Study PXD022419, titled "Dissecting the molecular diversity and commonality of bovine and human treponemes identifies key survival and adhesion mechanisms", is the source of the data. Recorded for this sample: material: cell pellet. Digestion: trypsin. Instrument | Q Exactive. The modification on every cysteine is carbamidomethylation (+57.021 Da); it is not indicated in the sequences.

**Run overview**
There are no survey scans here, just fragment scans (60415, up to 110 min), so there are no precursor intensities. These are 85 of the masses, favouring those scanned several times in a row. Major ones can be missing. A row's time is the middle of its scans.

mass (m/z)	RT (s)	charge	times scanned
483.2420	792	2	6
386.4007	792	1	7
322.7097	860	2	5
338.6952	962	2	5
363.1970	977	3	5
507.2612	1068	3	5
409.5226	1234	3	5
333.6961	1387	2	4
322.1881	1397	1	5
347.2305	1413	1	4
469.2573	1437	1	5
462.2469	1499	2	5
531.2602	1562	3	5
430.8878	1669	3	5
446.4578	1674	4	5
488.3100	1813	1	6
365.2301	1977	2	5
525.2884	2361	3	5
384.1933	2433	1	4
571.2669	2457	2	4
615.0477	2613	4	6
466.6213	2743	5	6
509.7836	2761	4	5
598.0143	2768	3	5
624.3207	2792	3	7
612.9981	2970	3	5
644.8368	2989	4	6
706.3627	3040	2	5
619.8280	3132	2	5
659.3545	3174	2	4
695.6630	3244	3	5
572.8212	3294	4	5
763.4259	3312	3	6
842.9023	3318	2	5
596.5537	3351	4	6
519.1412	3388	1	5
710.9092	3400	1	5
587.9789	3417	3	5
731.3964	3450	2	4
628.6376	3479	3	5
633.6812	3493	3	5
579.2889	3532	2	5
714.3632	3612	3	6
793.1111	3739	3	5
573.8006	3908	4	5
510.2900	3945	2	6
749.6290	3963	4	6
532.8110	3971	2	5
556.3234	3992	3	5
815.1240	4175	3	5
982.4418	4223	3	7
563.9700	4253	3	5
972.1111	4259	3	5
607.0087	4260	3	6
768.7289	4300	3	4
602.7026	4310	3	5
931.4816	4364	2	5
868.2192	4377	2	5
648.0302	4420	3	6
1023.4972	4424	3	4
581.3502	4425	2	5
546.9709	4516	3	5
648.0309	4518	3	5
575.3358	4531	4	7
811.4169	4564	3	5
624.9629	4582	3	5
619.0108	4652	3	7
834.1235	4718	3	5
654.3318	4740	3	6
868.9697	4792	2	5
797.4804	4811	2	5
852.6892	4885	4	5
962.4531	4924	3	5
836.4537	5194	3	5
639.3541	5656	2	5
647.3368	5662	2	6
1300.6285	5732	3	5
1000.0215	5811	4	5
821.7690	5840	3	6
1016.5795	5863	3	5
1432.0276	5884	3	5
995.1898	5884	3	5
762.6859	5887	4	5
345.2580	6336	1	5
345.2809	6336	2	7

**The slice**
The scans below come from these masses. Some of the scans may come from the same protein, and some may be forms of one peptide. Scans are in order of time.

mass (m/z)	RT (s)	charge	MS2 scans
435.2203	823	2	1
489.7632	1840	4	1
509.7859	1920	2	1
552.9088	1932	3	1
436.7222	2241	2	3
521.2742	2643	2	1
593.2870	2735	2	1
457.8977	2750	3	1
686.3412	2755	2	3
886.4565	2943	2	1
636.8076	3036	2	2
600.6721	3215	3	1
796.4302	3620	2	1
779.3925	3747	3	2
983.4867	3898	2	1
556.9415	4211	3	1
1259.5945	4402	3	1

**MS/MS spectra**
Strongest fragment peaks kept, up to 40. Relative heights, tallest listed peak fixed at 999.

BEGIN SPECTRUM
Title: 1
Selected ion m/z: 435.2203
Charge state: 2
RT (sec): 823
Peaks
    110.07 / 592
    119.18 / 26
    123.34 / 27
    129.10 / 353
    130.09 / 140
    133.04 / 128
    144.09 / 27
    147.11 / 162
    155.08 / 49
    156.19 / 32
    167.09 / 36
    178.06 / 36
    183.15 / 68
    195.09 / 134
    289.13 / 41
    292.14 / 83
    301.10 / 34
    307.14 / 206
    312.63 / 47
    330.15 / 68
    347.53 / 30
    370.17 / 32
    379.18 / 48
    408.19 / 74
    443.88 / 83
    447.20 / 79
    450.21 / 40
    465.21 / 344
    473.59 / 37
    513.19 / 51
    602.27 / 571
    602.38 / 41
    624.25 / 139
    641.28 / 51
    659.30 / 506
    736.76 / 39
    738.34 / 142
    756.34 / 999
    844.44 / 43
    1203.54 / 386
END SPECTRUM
Fragment annotation: 147.11 = y1 +K, 307.14 = y2 +C, 408.19 = y3 +T, 465.21 = y4 +G, 602.27 = y5 +H, 659.30 = y6 +G, 330.15 = y6++, 756.34 = y7 +P, 129.10 = y1-H2O, 130.09 = y1-NH3, 289.13 = y2-H2O, 447.20 = y4-H2O, 641.28 = y6-H2O, 738.34 = y7-H2O, 183.15 = a2, 155.08 = int PG, 167.09 = int GH-CO, 195.09 = int GH, 292.14 = int PGH, 450.21 = int PGHGT, 110.07 = imm(H), 133.04 = imm(C(cam))
Candidate: LPGHGTCK
Estimated confidence: confident, 99%
From: Alpha/beta fold hydrolase (FUT82_12860, A0A0B7GWZ7, Treponema phagedenis)

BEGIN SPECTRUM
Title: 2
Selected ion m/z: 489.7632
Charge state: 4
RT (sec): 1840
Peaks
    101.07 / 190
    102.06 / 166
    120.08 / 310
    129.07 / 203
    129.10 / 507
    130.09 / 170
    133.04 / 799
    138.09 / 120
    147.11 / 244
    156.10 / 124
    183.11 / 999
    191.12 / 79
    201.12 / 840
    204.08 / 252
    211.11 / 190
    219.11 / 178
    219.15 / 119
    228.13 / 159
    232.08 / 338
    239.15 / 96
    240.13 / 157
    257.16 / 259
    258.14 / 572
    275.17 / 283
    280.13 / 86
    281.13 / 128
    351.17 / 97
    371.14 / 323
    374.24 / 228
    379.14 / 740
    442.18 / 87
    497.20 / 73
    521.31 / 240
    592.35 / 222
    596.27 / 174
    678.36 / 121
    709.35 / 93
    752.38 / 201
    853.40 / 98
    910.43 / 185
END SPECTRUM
Fragment annotation: 147.11 = y1 +K, 129.10 = y1-H2O, 130.09 = y1-NH3, 678.36 = y14-NH3++, 258.14 = a3
Candidate: VADNPSKPGMLAVATDKGGK
Estimated confidence: possible, 60%
Alternative assignments: NLGTLKSIIASDHETTQK (unlikely, 5%)
From: Hemin-binding protein B (hbpB, A0A0B7GZP4, Treponema phagedenis), if the peptide is right
Likely also present: EVCAFVQK [z=2] - 275.17 = y2, 374.24 = y3, 521.31 = y4, 592.35 = y5, 752.38 = y6

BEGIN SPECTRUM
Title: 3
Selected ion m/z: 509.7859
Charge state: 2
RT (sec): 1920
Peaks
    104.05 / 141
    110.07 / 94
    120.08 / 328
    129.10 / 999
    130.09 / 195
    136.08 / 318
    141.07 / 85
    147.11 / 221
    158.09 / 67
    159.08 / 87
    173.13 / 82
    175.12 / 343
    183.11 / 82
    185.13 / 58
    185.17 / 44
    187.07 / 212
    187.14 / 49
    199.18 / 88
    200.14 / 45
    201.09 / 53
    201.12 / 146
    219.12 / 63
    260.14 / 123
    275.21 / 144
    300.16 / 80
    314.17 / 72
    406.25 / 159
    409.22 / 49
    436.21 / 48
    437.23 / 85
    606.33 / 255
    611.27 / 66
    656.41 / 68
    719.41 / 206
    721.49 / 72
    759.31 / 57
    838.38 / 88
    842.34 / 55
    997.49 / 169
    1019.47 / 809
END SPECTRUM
Fragment annotation: 147.11 = y1 +K, 275.21 = y2 +K, 406.25 = y3 +M, 606.33 = y5 +AE, 719.41 = y6 +I, 187.07 = b2 +AD, 300.16 = b3 +I, 129.10 = y1-H2O, 130.09 = y1-NH3, 159.08 = a2, 314.17 = int IAE, 104.05 = imm(M)
Candidate: ADIIAEMKK
Estimated confidence: confident, 99%
From: Hemin-binding protein B (hbpB, A0A0B7GZP4, Treponema phagedenis)

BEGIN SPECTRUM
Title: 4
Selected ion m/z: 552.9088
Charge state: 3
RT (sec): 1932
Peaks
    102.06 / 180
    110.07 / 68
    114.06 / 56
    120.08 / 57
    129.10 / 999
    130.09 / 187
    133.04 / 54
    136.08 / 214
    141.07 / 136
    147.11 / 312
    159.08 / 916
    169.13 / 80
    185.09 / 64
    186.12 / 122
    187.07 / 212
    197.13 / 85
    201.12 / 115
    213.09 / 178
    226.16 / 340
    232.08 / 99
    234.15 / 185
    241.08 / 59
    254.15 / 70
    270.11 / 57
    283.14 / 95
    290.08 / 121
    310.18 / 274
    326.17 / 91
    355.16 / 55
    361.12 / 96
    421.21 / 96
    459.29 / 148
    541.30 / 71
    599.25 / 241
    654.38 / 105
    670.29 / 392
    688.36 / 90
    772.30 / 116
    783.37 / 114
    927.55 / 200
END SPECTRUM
Fragment annotation: 147.11 = y1 +K, 310.18 = y2 +Y, 599.25 = y4 +CE, 670.29 = y5 +A, 783.37 = y6 +I, 187.07 = b2 +DA, 129.10 = y1-H2O, 130.09 = y1-NH3, 421.21 = y3-H2O, 159.08 = a2, 186.12 = int GK, 232.08 = int AC, 290.08 = int CE, 361.12 = int ACE, 102.06 = imm(E), 133.04 = imm(C(cam)), 136.08 = imm(Y)
Candidate: DADGKEEEIACEYK
Estimated confidence: probable, 90%
From: Hemin-binding protein B (hbpB, A0A0B7GZP4, Treponema phagedenis)

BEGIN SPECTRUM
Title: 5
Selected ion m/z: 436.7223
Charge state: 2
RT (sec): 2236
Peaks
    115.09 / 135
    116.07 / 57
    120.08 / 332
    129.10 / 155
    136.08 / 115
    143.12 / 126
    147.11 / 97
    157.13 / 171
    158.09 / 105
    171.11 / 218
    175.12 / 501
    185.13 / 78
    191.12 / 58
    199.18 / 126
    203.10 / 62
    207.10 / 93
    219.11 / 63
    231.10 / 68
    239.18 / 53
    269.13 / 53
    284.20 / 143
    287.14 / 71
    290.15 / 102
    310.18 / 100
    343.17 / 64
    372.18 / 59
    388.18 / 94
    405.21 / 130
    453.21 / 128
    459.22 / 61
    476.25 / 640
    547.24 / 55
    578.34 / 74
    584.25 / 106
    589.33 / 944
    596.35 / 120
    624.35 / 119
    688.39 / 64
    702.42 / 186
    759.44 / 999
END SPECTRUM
Fragment annotation: 147.11 = y1 +K, 310.18 = y2 +Y, 290.15 = b3 +AAF, 129.10 = y1-H2O, 343.17 = b4-H2O, 115.09 = a2, 120.08 = imm(F), 136.08 = imm(Y)
Candidate: AAFAAMYK
Estimated confidence: probable, 90%
From: Hemin-binding protein B (hbpB, A0A0B7GZP4, Treponema phagedenis)

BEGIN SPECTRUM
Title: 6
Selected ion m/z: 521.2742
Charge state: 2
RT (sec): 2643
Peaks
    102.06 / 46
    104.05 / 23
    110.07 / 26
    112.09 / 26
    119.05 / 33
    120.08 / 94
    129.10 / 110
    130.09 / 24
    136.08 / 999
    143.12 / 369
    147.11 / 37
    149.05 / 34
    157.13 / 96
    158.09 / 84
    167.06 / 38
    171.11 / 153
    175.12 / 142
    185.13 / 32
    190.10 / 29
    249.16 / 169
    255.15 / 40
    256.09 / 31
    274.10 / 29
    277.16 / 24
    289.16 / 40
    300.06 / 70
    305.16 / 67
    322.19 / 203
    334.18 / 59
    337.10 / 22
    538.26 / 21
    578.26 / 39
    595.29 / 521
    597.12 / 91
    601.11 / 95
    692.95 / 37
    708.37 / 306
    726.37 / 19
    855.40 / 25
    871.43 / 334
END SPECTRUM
Fragment annotation: 175.12 = y1 +R, 322.19 = y2 +F, 538.26 = y4 +SE, 595.29 = y5 +G, 708.37 = y6 +L, 871.43 = y7 +Y, 171.11 = b2 +AV, 334.18 = b3 +Y, 158.09 = y1-NH3, 305.16 = y2-NH3, 578.26 = y5-NH3, 143.12 = a2, 249.16 = int YL-CO, 256.09 = int GSE-H2O, 274.10 = int GSE, 277.16 = int YL, 102.06 = imm(E), 112.09 = imm(R-NH3), 120.08 = imm(F), 136.08 = imm(Y)
Candidate: AVYLGSEFR
Estimated confidence: confident, 99%
From: Putative lipopolysaccharide transport protein B: ATP-binding component of ABC superfamily (lptB, A0A0B7GXN9, Treponema phagedenis)

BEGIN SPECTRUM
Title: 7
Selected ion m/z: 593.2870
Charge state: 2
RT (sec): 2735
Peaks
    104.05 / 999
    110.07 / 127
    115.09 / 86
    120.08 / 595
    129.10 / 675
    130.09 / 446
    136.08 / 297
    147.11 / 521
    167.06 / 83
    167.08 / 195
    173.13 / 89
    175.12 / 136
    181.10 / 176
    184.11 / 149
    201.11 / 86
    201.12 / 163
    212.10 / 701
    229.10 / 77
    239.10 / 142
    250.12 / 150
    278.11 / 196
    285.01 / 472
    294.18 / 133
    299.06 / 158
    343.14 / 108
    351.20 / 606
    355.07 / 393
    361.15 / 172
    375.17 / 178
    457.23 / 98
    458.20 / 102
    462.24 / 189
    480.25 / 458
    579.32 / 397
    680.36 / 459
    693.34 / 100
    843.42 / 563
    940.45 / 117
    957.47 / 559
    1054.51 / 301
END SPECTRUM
Fragment annotation: 147.11 = y1 +K, 294.18 = y2 +F, 351.20 = y3 +G, 480.25 = y4 +E, 579.32 = y5 +V, 680.36 = y6 +T, 843.42 = y7 +Y, 957.47 = y8 +N, 1054.51 = y9 +P, 229.10 = b2 +MP, 343.14 = b3 +N, 129.10 = y1-H2O, 130.09 = y1-NH3, 462.24 = y4-H2O, 940.45 = y8-NH3, 201.11 = a2, 173.13 = int TV-CO, 184.11 = int PN-CO, 201.12 = int TV, 212.10 = int PN, 250.12 = int NY-CO, 278.11 = int NY, 375.17 = int PNY, 104.05 = imm(M), 120.08 = imm(F), 136.08 = imm(Y)
Candidate: MPNYTVEGFK
Estimated confidence: confident, 99%
From: Hemin-binding protein B (hbpB, A0A0B7GZP4, Treponema phagedenis)

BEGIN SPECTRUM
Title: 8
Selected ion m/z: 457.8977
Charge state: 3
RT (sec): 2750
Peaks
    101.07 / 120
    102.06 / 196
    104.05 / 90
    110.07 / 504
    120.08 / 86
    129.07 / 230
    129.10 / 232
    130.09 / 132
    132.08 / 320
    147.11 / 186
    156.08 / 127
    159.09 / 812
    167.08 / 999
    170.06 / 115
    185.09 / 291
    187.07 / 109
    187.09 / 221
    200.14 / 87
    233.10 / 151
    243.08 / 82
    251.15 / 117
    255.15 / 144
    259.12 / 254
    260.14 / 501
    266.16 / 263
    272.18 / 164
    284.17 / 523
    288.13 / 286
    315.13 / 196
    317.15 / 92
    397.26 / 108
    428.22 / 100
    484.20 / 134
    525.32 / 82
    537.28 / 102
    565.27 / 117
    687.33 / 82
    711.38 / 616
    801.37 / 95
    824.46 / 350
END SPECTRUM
Fragment annotation: 147.11 = y1 +K, 284.17 = y2 +H, 397.26 = y3 +I, 525.32 = y4 +Q, 711.38 = y6 +GE, 824.46 = y7 +L, 129.10 = y1-H2O, 130.09 = y1-NH3, 266.16 = y2-H2O, 243.08 = b2-H2O, 102.06 = a1, 233.10 = a2, 187.07 = int GE, 251.15 = int IH, 260.14 = int TW-CO, 288.13 = int TW, 315.13 = int GEQ, 428.22 = int LGEQ, 101.07 = imm(Q), 104.05 = imm(M), 110.07 = imm(H), 159.09 = imm(W)
Candidate: EMTWLGEQIHK
Estimated confidence: confident, 99%
From: Alpha/beta fold hydrolase (FUT82_12860, A0A0B7GWZ7, Treponema phagedenis)

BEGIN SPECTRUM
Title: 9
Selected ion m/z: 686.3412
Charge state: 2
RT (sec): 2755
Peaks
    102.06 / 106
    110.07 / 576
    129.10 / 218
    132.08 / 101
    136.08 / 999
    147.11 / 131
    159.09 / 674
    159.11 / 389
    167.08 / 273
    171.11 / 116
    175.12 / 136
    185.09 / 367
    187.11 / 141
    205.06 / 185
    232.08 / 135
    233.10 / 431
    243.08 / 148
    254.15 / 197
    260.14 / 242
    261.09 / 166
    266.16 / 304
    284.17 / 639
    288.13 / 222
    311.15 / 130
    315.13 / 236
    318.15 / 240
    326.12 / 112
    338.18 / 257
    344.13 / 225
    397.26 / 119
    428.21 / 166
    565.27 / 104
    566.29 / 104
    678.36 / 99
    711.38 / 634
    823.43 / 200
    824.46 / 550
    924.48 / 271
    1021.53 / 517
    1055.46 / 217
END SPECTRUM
Same neutral mass as scan 8, at another charge and at about the same time. The peaks in common include that scan's y1, y2, y3, y6 and y7.
Fragment annotation: 147.11 = y1 +K, 284.17 = y2 +H, 397.26 = y3 +I, 711.38 = y6 +GEQ, 824.46 = y7 +L, 261.09 = b2 +EM, 129.10 = y1-H2O, 266.16 = y2-H2O, 243.08 = b2-H2O, 344.13 = b3-H2O, 102.06 = a1, 233.10 = a2, 315.13 = int GEQ, 110.07 = imm(H), 159.09 = imm(W)
Candidate: EMTWLGEQIHK
Estimated confidence: confident, 99%
From: Alpha/beta fold hydrolase (FUT82_12860, A0A0B7GWZ7, Treponema phagedenis)

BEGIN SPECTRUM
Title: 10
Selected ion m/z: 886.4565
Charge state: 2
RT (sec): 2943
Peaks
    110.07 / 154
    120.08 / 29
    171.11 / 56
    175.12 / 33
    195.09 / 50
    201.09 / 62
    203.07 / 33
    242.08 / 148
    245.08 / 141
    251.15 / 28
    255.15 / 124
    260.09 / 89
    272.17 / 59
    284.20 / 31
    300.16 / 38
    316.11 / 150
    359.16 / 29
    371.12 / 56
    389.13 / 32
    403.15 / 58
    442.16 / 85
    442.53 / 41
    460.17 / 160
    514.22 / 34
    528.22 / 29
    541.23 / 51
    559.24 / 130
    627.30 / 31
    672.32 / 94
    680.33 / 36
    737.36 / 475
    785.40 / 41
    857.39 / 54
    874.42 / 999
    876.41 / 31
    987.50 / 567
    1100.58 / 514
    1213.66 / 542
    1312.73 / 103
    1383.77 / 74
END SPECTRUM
Fragment annotation: 175.12 = y1 +R, 272.17 = y2 +P, 680.33 = y6, 737.36 = y7 +G, 874.42 = y8 +H, 987.50 = y9 +I, 1100.58 = y10 +L, 1213.66 = y11 +L, 1312.73 = y12 +V, 1383.77 = y13 +A, 260.09 = b3 +GSD, 389.13 = b4 +E, 460.17 = b5 +A, 559.24 = b6 +V, 672.32 = b7 +L, 785.40 = b8 +L, 255.15 = y2-NH3, 857.39 = y8-NH3, 242.08 = b3-H2O, 371.12 = b4-H2O, 442.16 = b5-H2O, 541.23 = b6-H2O, 171.11 = int AV, 195.09 = int HG, 201.09 = int EA, 203.07 = int SD, 245.08 = int DE, 251.15 = int IH, 284.20 = int AVL, 300.16 = int EAV, 316.11 = int DEA, 403.15 = int SDEA, 110.07 = imm(H)
Candidate: GSDEAVLLIHGYTGSPR
Estimated confidence: confident, 99%
From: Alpha/beta fold hydrolase (FUT82_12860, A0A0B7GWZ7, Treponema phagedenis)

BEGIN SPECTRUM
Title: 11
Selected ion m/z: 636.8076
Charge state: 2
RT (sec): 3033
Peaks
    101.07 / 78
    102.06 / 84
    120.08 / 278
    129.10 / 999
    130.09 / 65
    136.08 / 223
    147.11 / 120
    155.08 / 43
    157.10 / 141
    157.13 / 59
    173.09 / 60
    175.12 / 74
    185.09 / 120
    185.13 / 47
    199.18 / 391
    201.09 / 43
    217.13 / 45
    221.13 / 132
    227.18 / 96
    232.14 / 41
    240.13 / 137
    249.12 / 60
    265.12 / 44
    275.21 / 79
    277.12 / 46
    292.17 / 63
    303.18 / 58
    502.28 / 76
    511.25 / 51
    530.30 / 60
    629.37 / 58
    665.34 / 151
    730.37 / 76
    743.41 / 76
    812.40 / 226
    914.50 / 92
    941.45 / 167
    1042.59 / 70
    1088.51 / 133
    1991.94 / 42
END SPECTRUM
Fragment annotation: 175.12 = y1 +R, 232.14 = y2 +G, 502.28 = y5 +AAQ, 665.34 = y6 +Y, 812.40 = y7 +F, 941.45 = y8 +E, 1088.51 = y9 +F, 185.09 = b2 +SP, 157.10 = a2, 101.07 = imm(Q), 102.06 = imm(E), 120.08 = imm(F), 136.08 = imm(Y)
Candidate: SPFEFYAAQGR
Estimated confidence: confident, 98%
From: Hemin-binding protein B (hbpB, A0A0B7GZP4, Treponema phagedenis)

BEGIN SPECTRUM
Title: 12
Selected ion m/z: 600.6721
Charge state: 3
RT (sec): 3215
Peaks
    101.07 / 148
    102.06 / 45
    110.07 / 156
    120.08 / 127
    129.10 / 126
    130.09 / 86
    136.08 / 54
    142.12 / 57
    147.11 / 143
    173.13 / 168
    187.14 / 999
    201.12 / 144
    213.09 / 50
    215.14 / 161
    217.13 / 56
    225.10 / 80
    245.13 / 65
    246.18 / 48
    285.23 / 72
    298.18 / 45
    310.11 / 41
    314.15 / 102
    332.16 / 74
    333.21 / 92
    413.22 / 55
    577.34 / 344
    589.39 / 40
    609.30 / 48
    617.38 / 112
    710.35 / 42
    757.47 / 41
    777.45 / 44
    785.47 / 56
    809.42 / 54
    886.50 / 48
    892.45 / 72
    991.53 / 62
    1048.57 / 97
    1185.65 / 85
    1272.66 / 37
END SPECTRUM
Fragment annotation: 147.11 = y1 +K, 246.18 = y2 +V, 333.21 = y3 +S, 577.34 = y5 +PF, 777.45 = y7 +TV, 1048.57 = y10 +GDV, 1272.66 = y12 +SH, 215.14 = b2 +TL, 129.10 = y1-H2O, 130.09 = y1-NH3, 298.18 = b3-H2O, 187.14 = a2, 173.13 = int TV-CO, 201.12 = int TV, 217.13 = int PF-CO, 225.10 = int SH, 245.13 = int PF, 310.11 = int HGD, 314.15 = int PFS-H2O, 332.16 = int PFS, 110.07 = imm(H), 120.08 = imm(F)
Candidate: TLTVISHGDVTVPFSVK
Estimated confidence: confident, 99%
From: Alpha/beta fold hydrolase (FUT82_12860, A0A0B7GWZ7, Treponema phagedenis)

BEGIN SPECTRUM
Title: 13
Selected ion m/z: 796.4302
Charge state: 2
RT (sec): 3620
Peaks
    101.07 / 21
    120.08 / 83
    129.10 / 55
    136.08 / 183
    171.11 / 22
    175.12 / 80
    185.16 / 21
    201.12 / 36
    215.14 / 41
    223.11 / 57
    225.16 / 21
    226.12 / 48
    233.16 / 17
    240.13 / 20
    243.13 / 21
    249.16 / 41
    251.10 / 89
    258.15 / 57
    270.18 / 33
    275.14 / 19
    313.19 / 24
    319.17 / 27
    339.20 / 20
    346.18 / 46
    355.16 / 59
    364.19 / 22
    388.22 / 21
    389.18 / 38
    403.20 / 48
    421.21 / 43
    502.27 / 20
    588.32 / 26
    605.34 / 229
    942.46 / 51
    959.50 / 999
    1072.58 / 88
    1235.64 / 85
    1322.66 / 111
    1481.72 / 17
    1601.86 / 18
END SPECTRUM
Fragment annotation: 175.12 = y1 +R, 605.34 = y5, 959.50 = y8 +PQE, 1072.58 = y9 +L, 1235.64 = y10 +Y, 1322.66 = y11 +S, 270.18 = b3 +VGI, 588.32 = y5-NH3, 942.46 = y8-NH3, 339.20 = b4-H2O, 502.27 = b5-H2O, 129.10 = a2, 171.11 = int GI, 201.12 = int IS, 223.11 = int SY-CO, 226.12 = int PQ, 240.13 = int GIS-H2O, 251.10 = int SY, 258.15 = int GIS, 346.18 = int ISY-H2O, 355.16 = int PQE, 364.19 = int ISY, 421.21 = int GISY, 101.07 = imm(Q), 120.08 = imm(F), 136.08 = imm(Y)
Candidate: VGISYLPQEPSVFR
Estimated confidence: probable, 90%
From: Putative lipopolysaccharide transport protein B: ATP-binding component of ABC superfamily (lptB, A0A0B7GXN9, Treponema phagedenis)

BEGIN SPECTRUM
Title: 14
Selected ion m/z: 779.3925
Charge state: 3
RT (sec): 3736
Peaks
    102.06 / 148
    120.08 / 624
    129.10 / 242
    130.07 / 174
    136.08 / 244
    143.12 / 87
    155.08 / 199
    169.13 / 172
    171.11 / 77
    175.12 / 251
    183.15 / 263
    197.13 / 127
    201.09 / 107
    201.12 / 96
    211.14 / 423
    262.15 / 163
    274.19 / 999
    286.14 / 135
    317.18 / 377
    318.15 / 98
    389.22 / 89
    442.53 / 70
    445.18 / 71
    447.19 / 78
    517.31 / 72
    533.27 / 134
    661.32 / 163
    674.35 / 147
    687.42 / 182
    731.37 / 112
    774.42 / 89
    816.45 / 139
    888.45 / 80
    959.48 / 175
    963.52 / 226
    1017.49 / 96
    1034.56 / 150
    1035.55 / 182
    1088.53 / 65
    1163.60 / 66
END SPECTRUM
Fragment annotation: 175.12 = y1 +R, 274.19 = y2 +V, 389.22 = y3 +D, 517.31 = y4 +K, 687.42 = y6 +AV, 816.45 = y7 +E, 963.52 = y8 +F, 1034.56 = y9 +A, 1163.60 = y10 +E, 211.14 = b2 +IP, 183.15 = a2, 143.12 = int AV-CO, 155.08 = int PG, 169.13 = int PV-CO, 171.11 = int AV, 197.13 = int PV, 201.09 = int EA, 318.15 = int PGY, 447.19 = int PGYE, 102.06 = imm(E), 120.08 = imm(F), 136.08 = imm(Y)
Candidate: IPVPGYEGSSWEAFEAVKDVR
Estimated confidence: confident, 99%
From: Hemin-binding protein B (hbpB, A0A0B7GZP4, Treponema phagedenis)

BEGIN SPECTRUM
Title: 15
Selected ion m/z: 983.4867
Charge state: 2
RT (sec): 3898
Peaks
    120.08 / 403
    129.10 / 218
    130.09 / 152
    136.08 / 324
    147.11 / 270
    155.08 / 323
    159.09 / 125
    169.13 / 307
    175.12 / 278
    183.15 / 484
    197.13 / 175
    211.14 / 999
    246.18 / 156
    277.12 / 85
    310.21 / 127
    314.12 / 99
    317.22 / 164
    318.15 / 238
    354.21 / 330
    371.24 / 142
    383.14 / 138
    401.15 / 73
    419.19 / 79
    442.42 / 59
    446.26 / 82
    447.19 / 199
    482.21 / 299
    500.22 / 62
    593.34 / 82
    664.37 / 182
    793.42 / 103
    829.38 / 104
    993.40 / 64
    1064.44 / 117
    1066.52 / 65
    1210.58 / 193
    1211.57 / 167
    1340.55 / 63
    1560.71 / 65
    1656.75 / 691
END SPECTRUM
Relative to scan 14, the neutral mass is about 370.20 Da lighter. The peaks in common include that scan's b2. Shifted by that mass: scan 14's y4 to 147.11 (y1 here), y6 to 317.22 (y3 here), y7 to 446.26 (y4 here), y8 to 593.34 (y5 here), y9 to 664.37 (y6 here).
Fragment annotation: 147.11 = y1 +K, 246.18 = y2 +V, 317.22 = y3 +A, 446.26 = y4 +E, 593.34 = y5 +F, 664.37 = y6 +A, 793.42 = y7 +E, 1066.52 = y9 +SW, 1210.58 = y11 +GS, 1656.75 = y15, 211.14 = b2 +IP, 310.21 = b3 +V, 129.10 = y1-H2O, 130.09 = y1-NH3, 183.15 = a2, 155.08 = int PG, 169.13 = int PV-CO, 197.13 = int PV, 277.12 = int FE, 318.15 = int PGY, 419.19 = int AFEA, 447.19 = int PGYE, 120.08 = imm(F), 136.08 = imm(Y), 159.09 = imm(W)
Candidate: IPVPGYEGSSWEAFEAVK
Estimated confidence: confident, 99%
From: Hemin-binding protein B (hbpB, A0A0B7GZP4, Treponema phagedenis)

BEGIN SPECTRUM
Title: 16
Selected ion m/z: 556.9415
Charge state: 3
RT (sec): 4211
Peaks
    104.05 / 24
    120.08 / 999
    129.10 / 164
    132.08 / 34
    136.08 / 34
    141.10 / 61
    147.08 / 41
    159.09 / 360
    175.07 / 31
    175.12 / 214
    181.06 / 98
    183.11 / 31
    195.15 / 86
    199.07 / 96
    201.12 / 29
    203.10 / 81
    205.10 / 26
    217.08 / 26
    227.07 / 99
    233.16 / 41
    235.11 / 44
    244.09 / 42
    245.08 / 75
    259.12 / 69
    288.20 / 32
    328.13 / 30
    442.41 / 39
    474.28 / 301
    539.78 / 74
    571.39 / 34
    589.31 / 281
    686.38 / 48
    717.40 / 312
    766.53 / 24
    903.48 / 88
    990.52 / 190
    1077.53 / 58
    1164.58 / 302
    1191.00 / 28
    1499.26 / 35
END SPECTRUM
Fragment annotation: 175.12 = y1 +R, 288.20 = y2 +L, 474.28 = y3 +W, 589.31 = y4 +D, 717.40 = y5 +K, 903.48 = y6 +W, 990.52 = y7 +S, 1077.53 = y8 +S, 1164.58 = y9 +S, 245.08 = b2 +ED, 227.07 = b2-H2O, 217.08 = a2, 147.08 = int SS-CO, 175.07 = int SS, 183.11 = int LS-H2O, 201.12 = int LS, 120.08 = imm(F), 159.09 = imm(W)
Candidate: EDFLSSSWKDWLR
Estimated confidence: confident, 99%
From: Alpha/beta fold hydrolase (FUT82_12860, A0A0B7GWZ7, Treponema phagedenis)

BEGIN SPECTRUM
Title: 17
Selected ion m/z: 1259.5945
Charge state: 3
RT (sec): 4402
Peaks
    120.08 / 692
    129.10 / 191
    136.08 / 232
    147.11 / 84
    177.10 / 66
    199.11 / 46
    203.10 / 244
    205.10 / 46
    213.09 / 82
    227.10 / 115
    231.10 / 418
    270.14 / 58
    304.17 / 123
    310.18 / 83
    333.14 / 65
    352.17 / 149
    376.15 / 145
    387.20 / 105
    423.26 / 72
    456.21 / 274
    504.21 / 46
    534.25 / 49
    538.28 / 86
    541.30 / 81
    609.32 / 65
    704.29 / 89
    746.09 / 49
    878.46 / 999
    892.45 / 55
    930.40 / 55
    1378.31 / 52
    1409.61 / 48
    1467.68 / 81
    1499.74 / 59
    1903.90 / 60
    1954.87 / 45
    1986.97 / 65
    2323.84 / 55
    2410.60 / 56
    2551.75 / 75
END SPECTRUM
Fragment annotation: 147.11 = y1 +K, 310.18 = y2 +Y, 423.26 = y3 +L, 538.28 = y4 +D, 609.32 = y5 +A, 878.46 = y8 +PTA, 231.10 = b2 +TE, 534.25 = b5 +VGF, 129.10 = y1-H2O, 1986.97 = y18-NH3, 213.09 = b2-H2O, 203.10 = a2, 177.10 = int GF-CO, 199.11 = int PT, 205.10 = int GF, 227.10 = int PE, 270.14 = int PTA, 304.17 = int VGF, 352.17 = int GFF, 376.15 = int PDY, 456.21 = int PTAAD, 504.21 = int PDYQ, 704.29 = int PDYQEA, 120.08 = imm(F), 136.08 = imm(Y)
Candidate: TEVGFFYPEPDYQEAVKDYTGAEYVPTAADLYK
Estimated confidence: probable, 90%
From: Alpha/beta fold hydrolase (FUT82_12860, A0A0B7GWZ7, Treponema phagedenis)

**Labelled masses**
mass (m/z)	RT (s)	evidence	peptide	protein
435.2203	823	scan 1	LPGHGTCK	Alpha/beta fold hydrolase (A0A0B7GWZ7)
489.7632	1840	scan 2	VADNPSKPGMLAVATDKGGK (uncertain)	hbpB, if the peptide is right
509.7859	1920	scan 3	ADIIAEMKK	hbpB
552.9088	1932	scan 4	DADGKEEEIACEYK	hbpB
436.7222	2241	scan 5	AAFAAMYK	hbpB
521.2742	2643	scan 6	AVYLGSEFR	lptB
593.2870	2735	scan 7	MPNYTVEGFK	hbpB
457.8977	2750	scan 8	EMTWLGEQIHK	Alpha/beta fold hydrolase (A0A0B7GWZ7)
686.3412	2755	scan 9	EMTWLGEQIHK	Alpha/beta fold hydrolase (A0A0B7GWZ7)
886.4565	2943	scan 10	GSDEAVLLIHGYTGSPR	Alpha/beta fold hydrolase (A0A0B7GWZ7)
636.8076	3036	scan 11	SPFEFYAAQGR	hbpB
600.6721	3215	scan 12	TLTVISHGDVTVPFSVK	Alpha/beta fold hydrolase (A0A0B7GWZ7)
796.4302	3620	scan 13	VGISYLPQEPSVFR	lptB
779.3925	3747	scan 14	IPVPGYEGSSWEAFEAVKDVR	hbpB
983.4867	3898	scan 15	IPVPGYEGSSWEAFEAVK	hbpB
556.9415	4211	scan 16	EDFLSSSWKDWLR	Alpha/beta fold hydrolase (A0A0B7GWZ7)
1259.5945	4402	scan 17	TEVGFFYPEPDYQEAVKDYTGAEYVPTAADLYK	Alpha/beta fold hydrolase (A0A0B7GWZ7)

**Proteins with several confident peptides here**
- Scans 1, 8, 9, 10, 12, 16 and 17: 6 peptides of Alpha/beta fold hydrolase (FUT82_12860, A0A0B7GWZ7, Treponema phagedenis). These scans cover residues 21-48, 58-78, 147-179 and 195-211 of its 253 residues.
- Scans 3, 4, 5, 7, 11, 14 and 15: 7 peptides of Hemin-binding protein B (hbpB, A0A0B7GZP4, Treponema phagedenis). These scans cover residues 71-88, 108-121, 126-146, 220-230 and 269-277 of its 399 residues. Scan 2 may belong here too.
- Scans 6 and 13: 2 peptides of Putative lipopolysaccharide transport protein B: ATP-binding component of ABC superfamily (lptB, A0A0B7GXN9, Treponema phagedenis). These scans cover residues 127-140 and 281-289 of its 290 residues.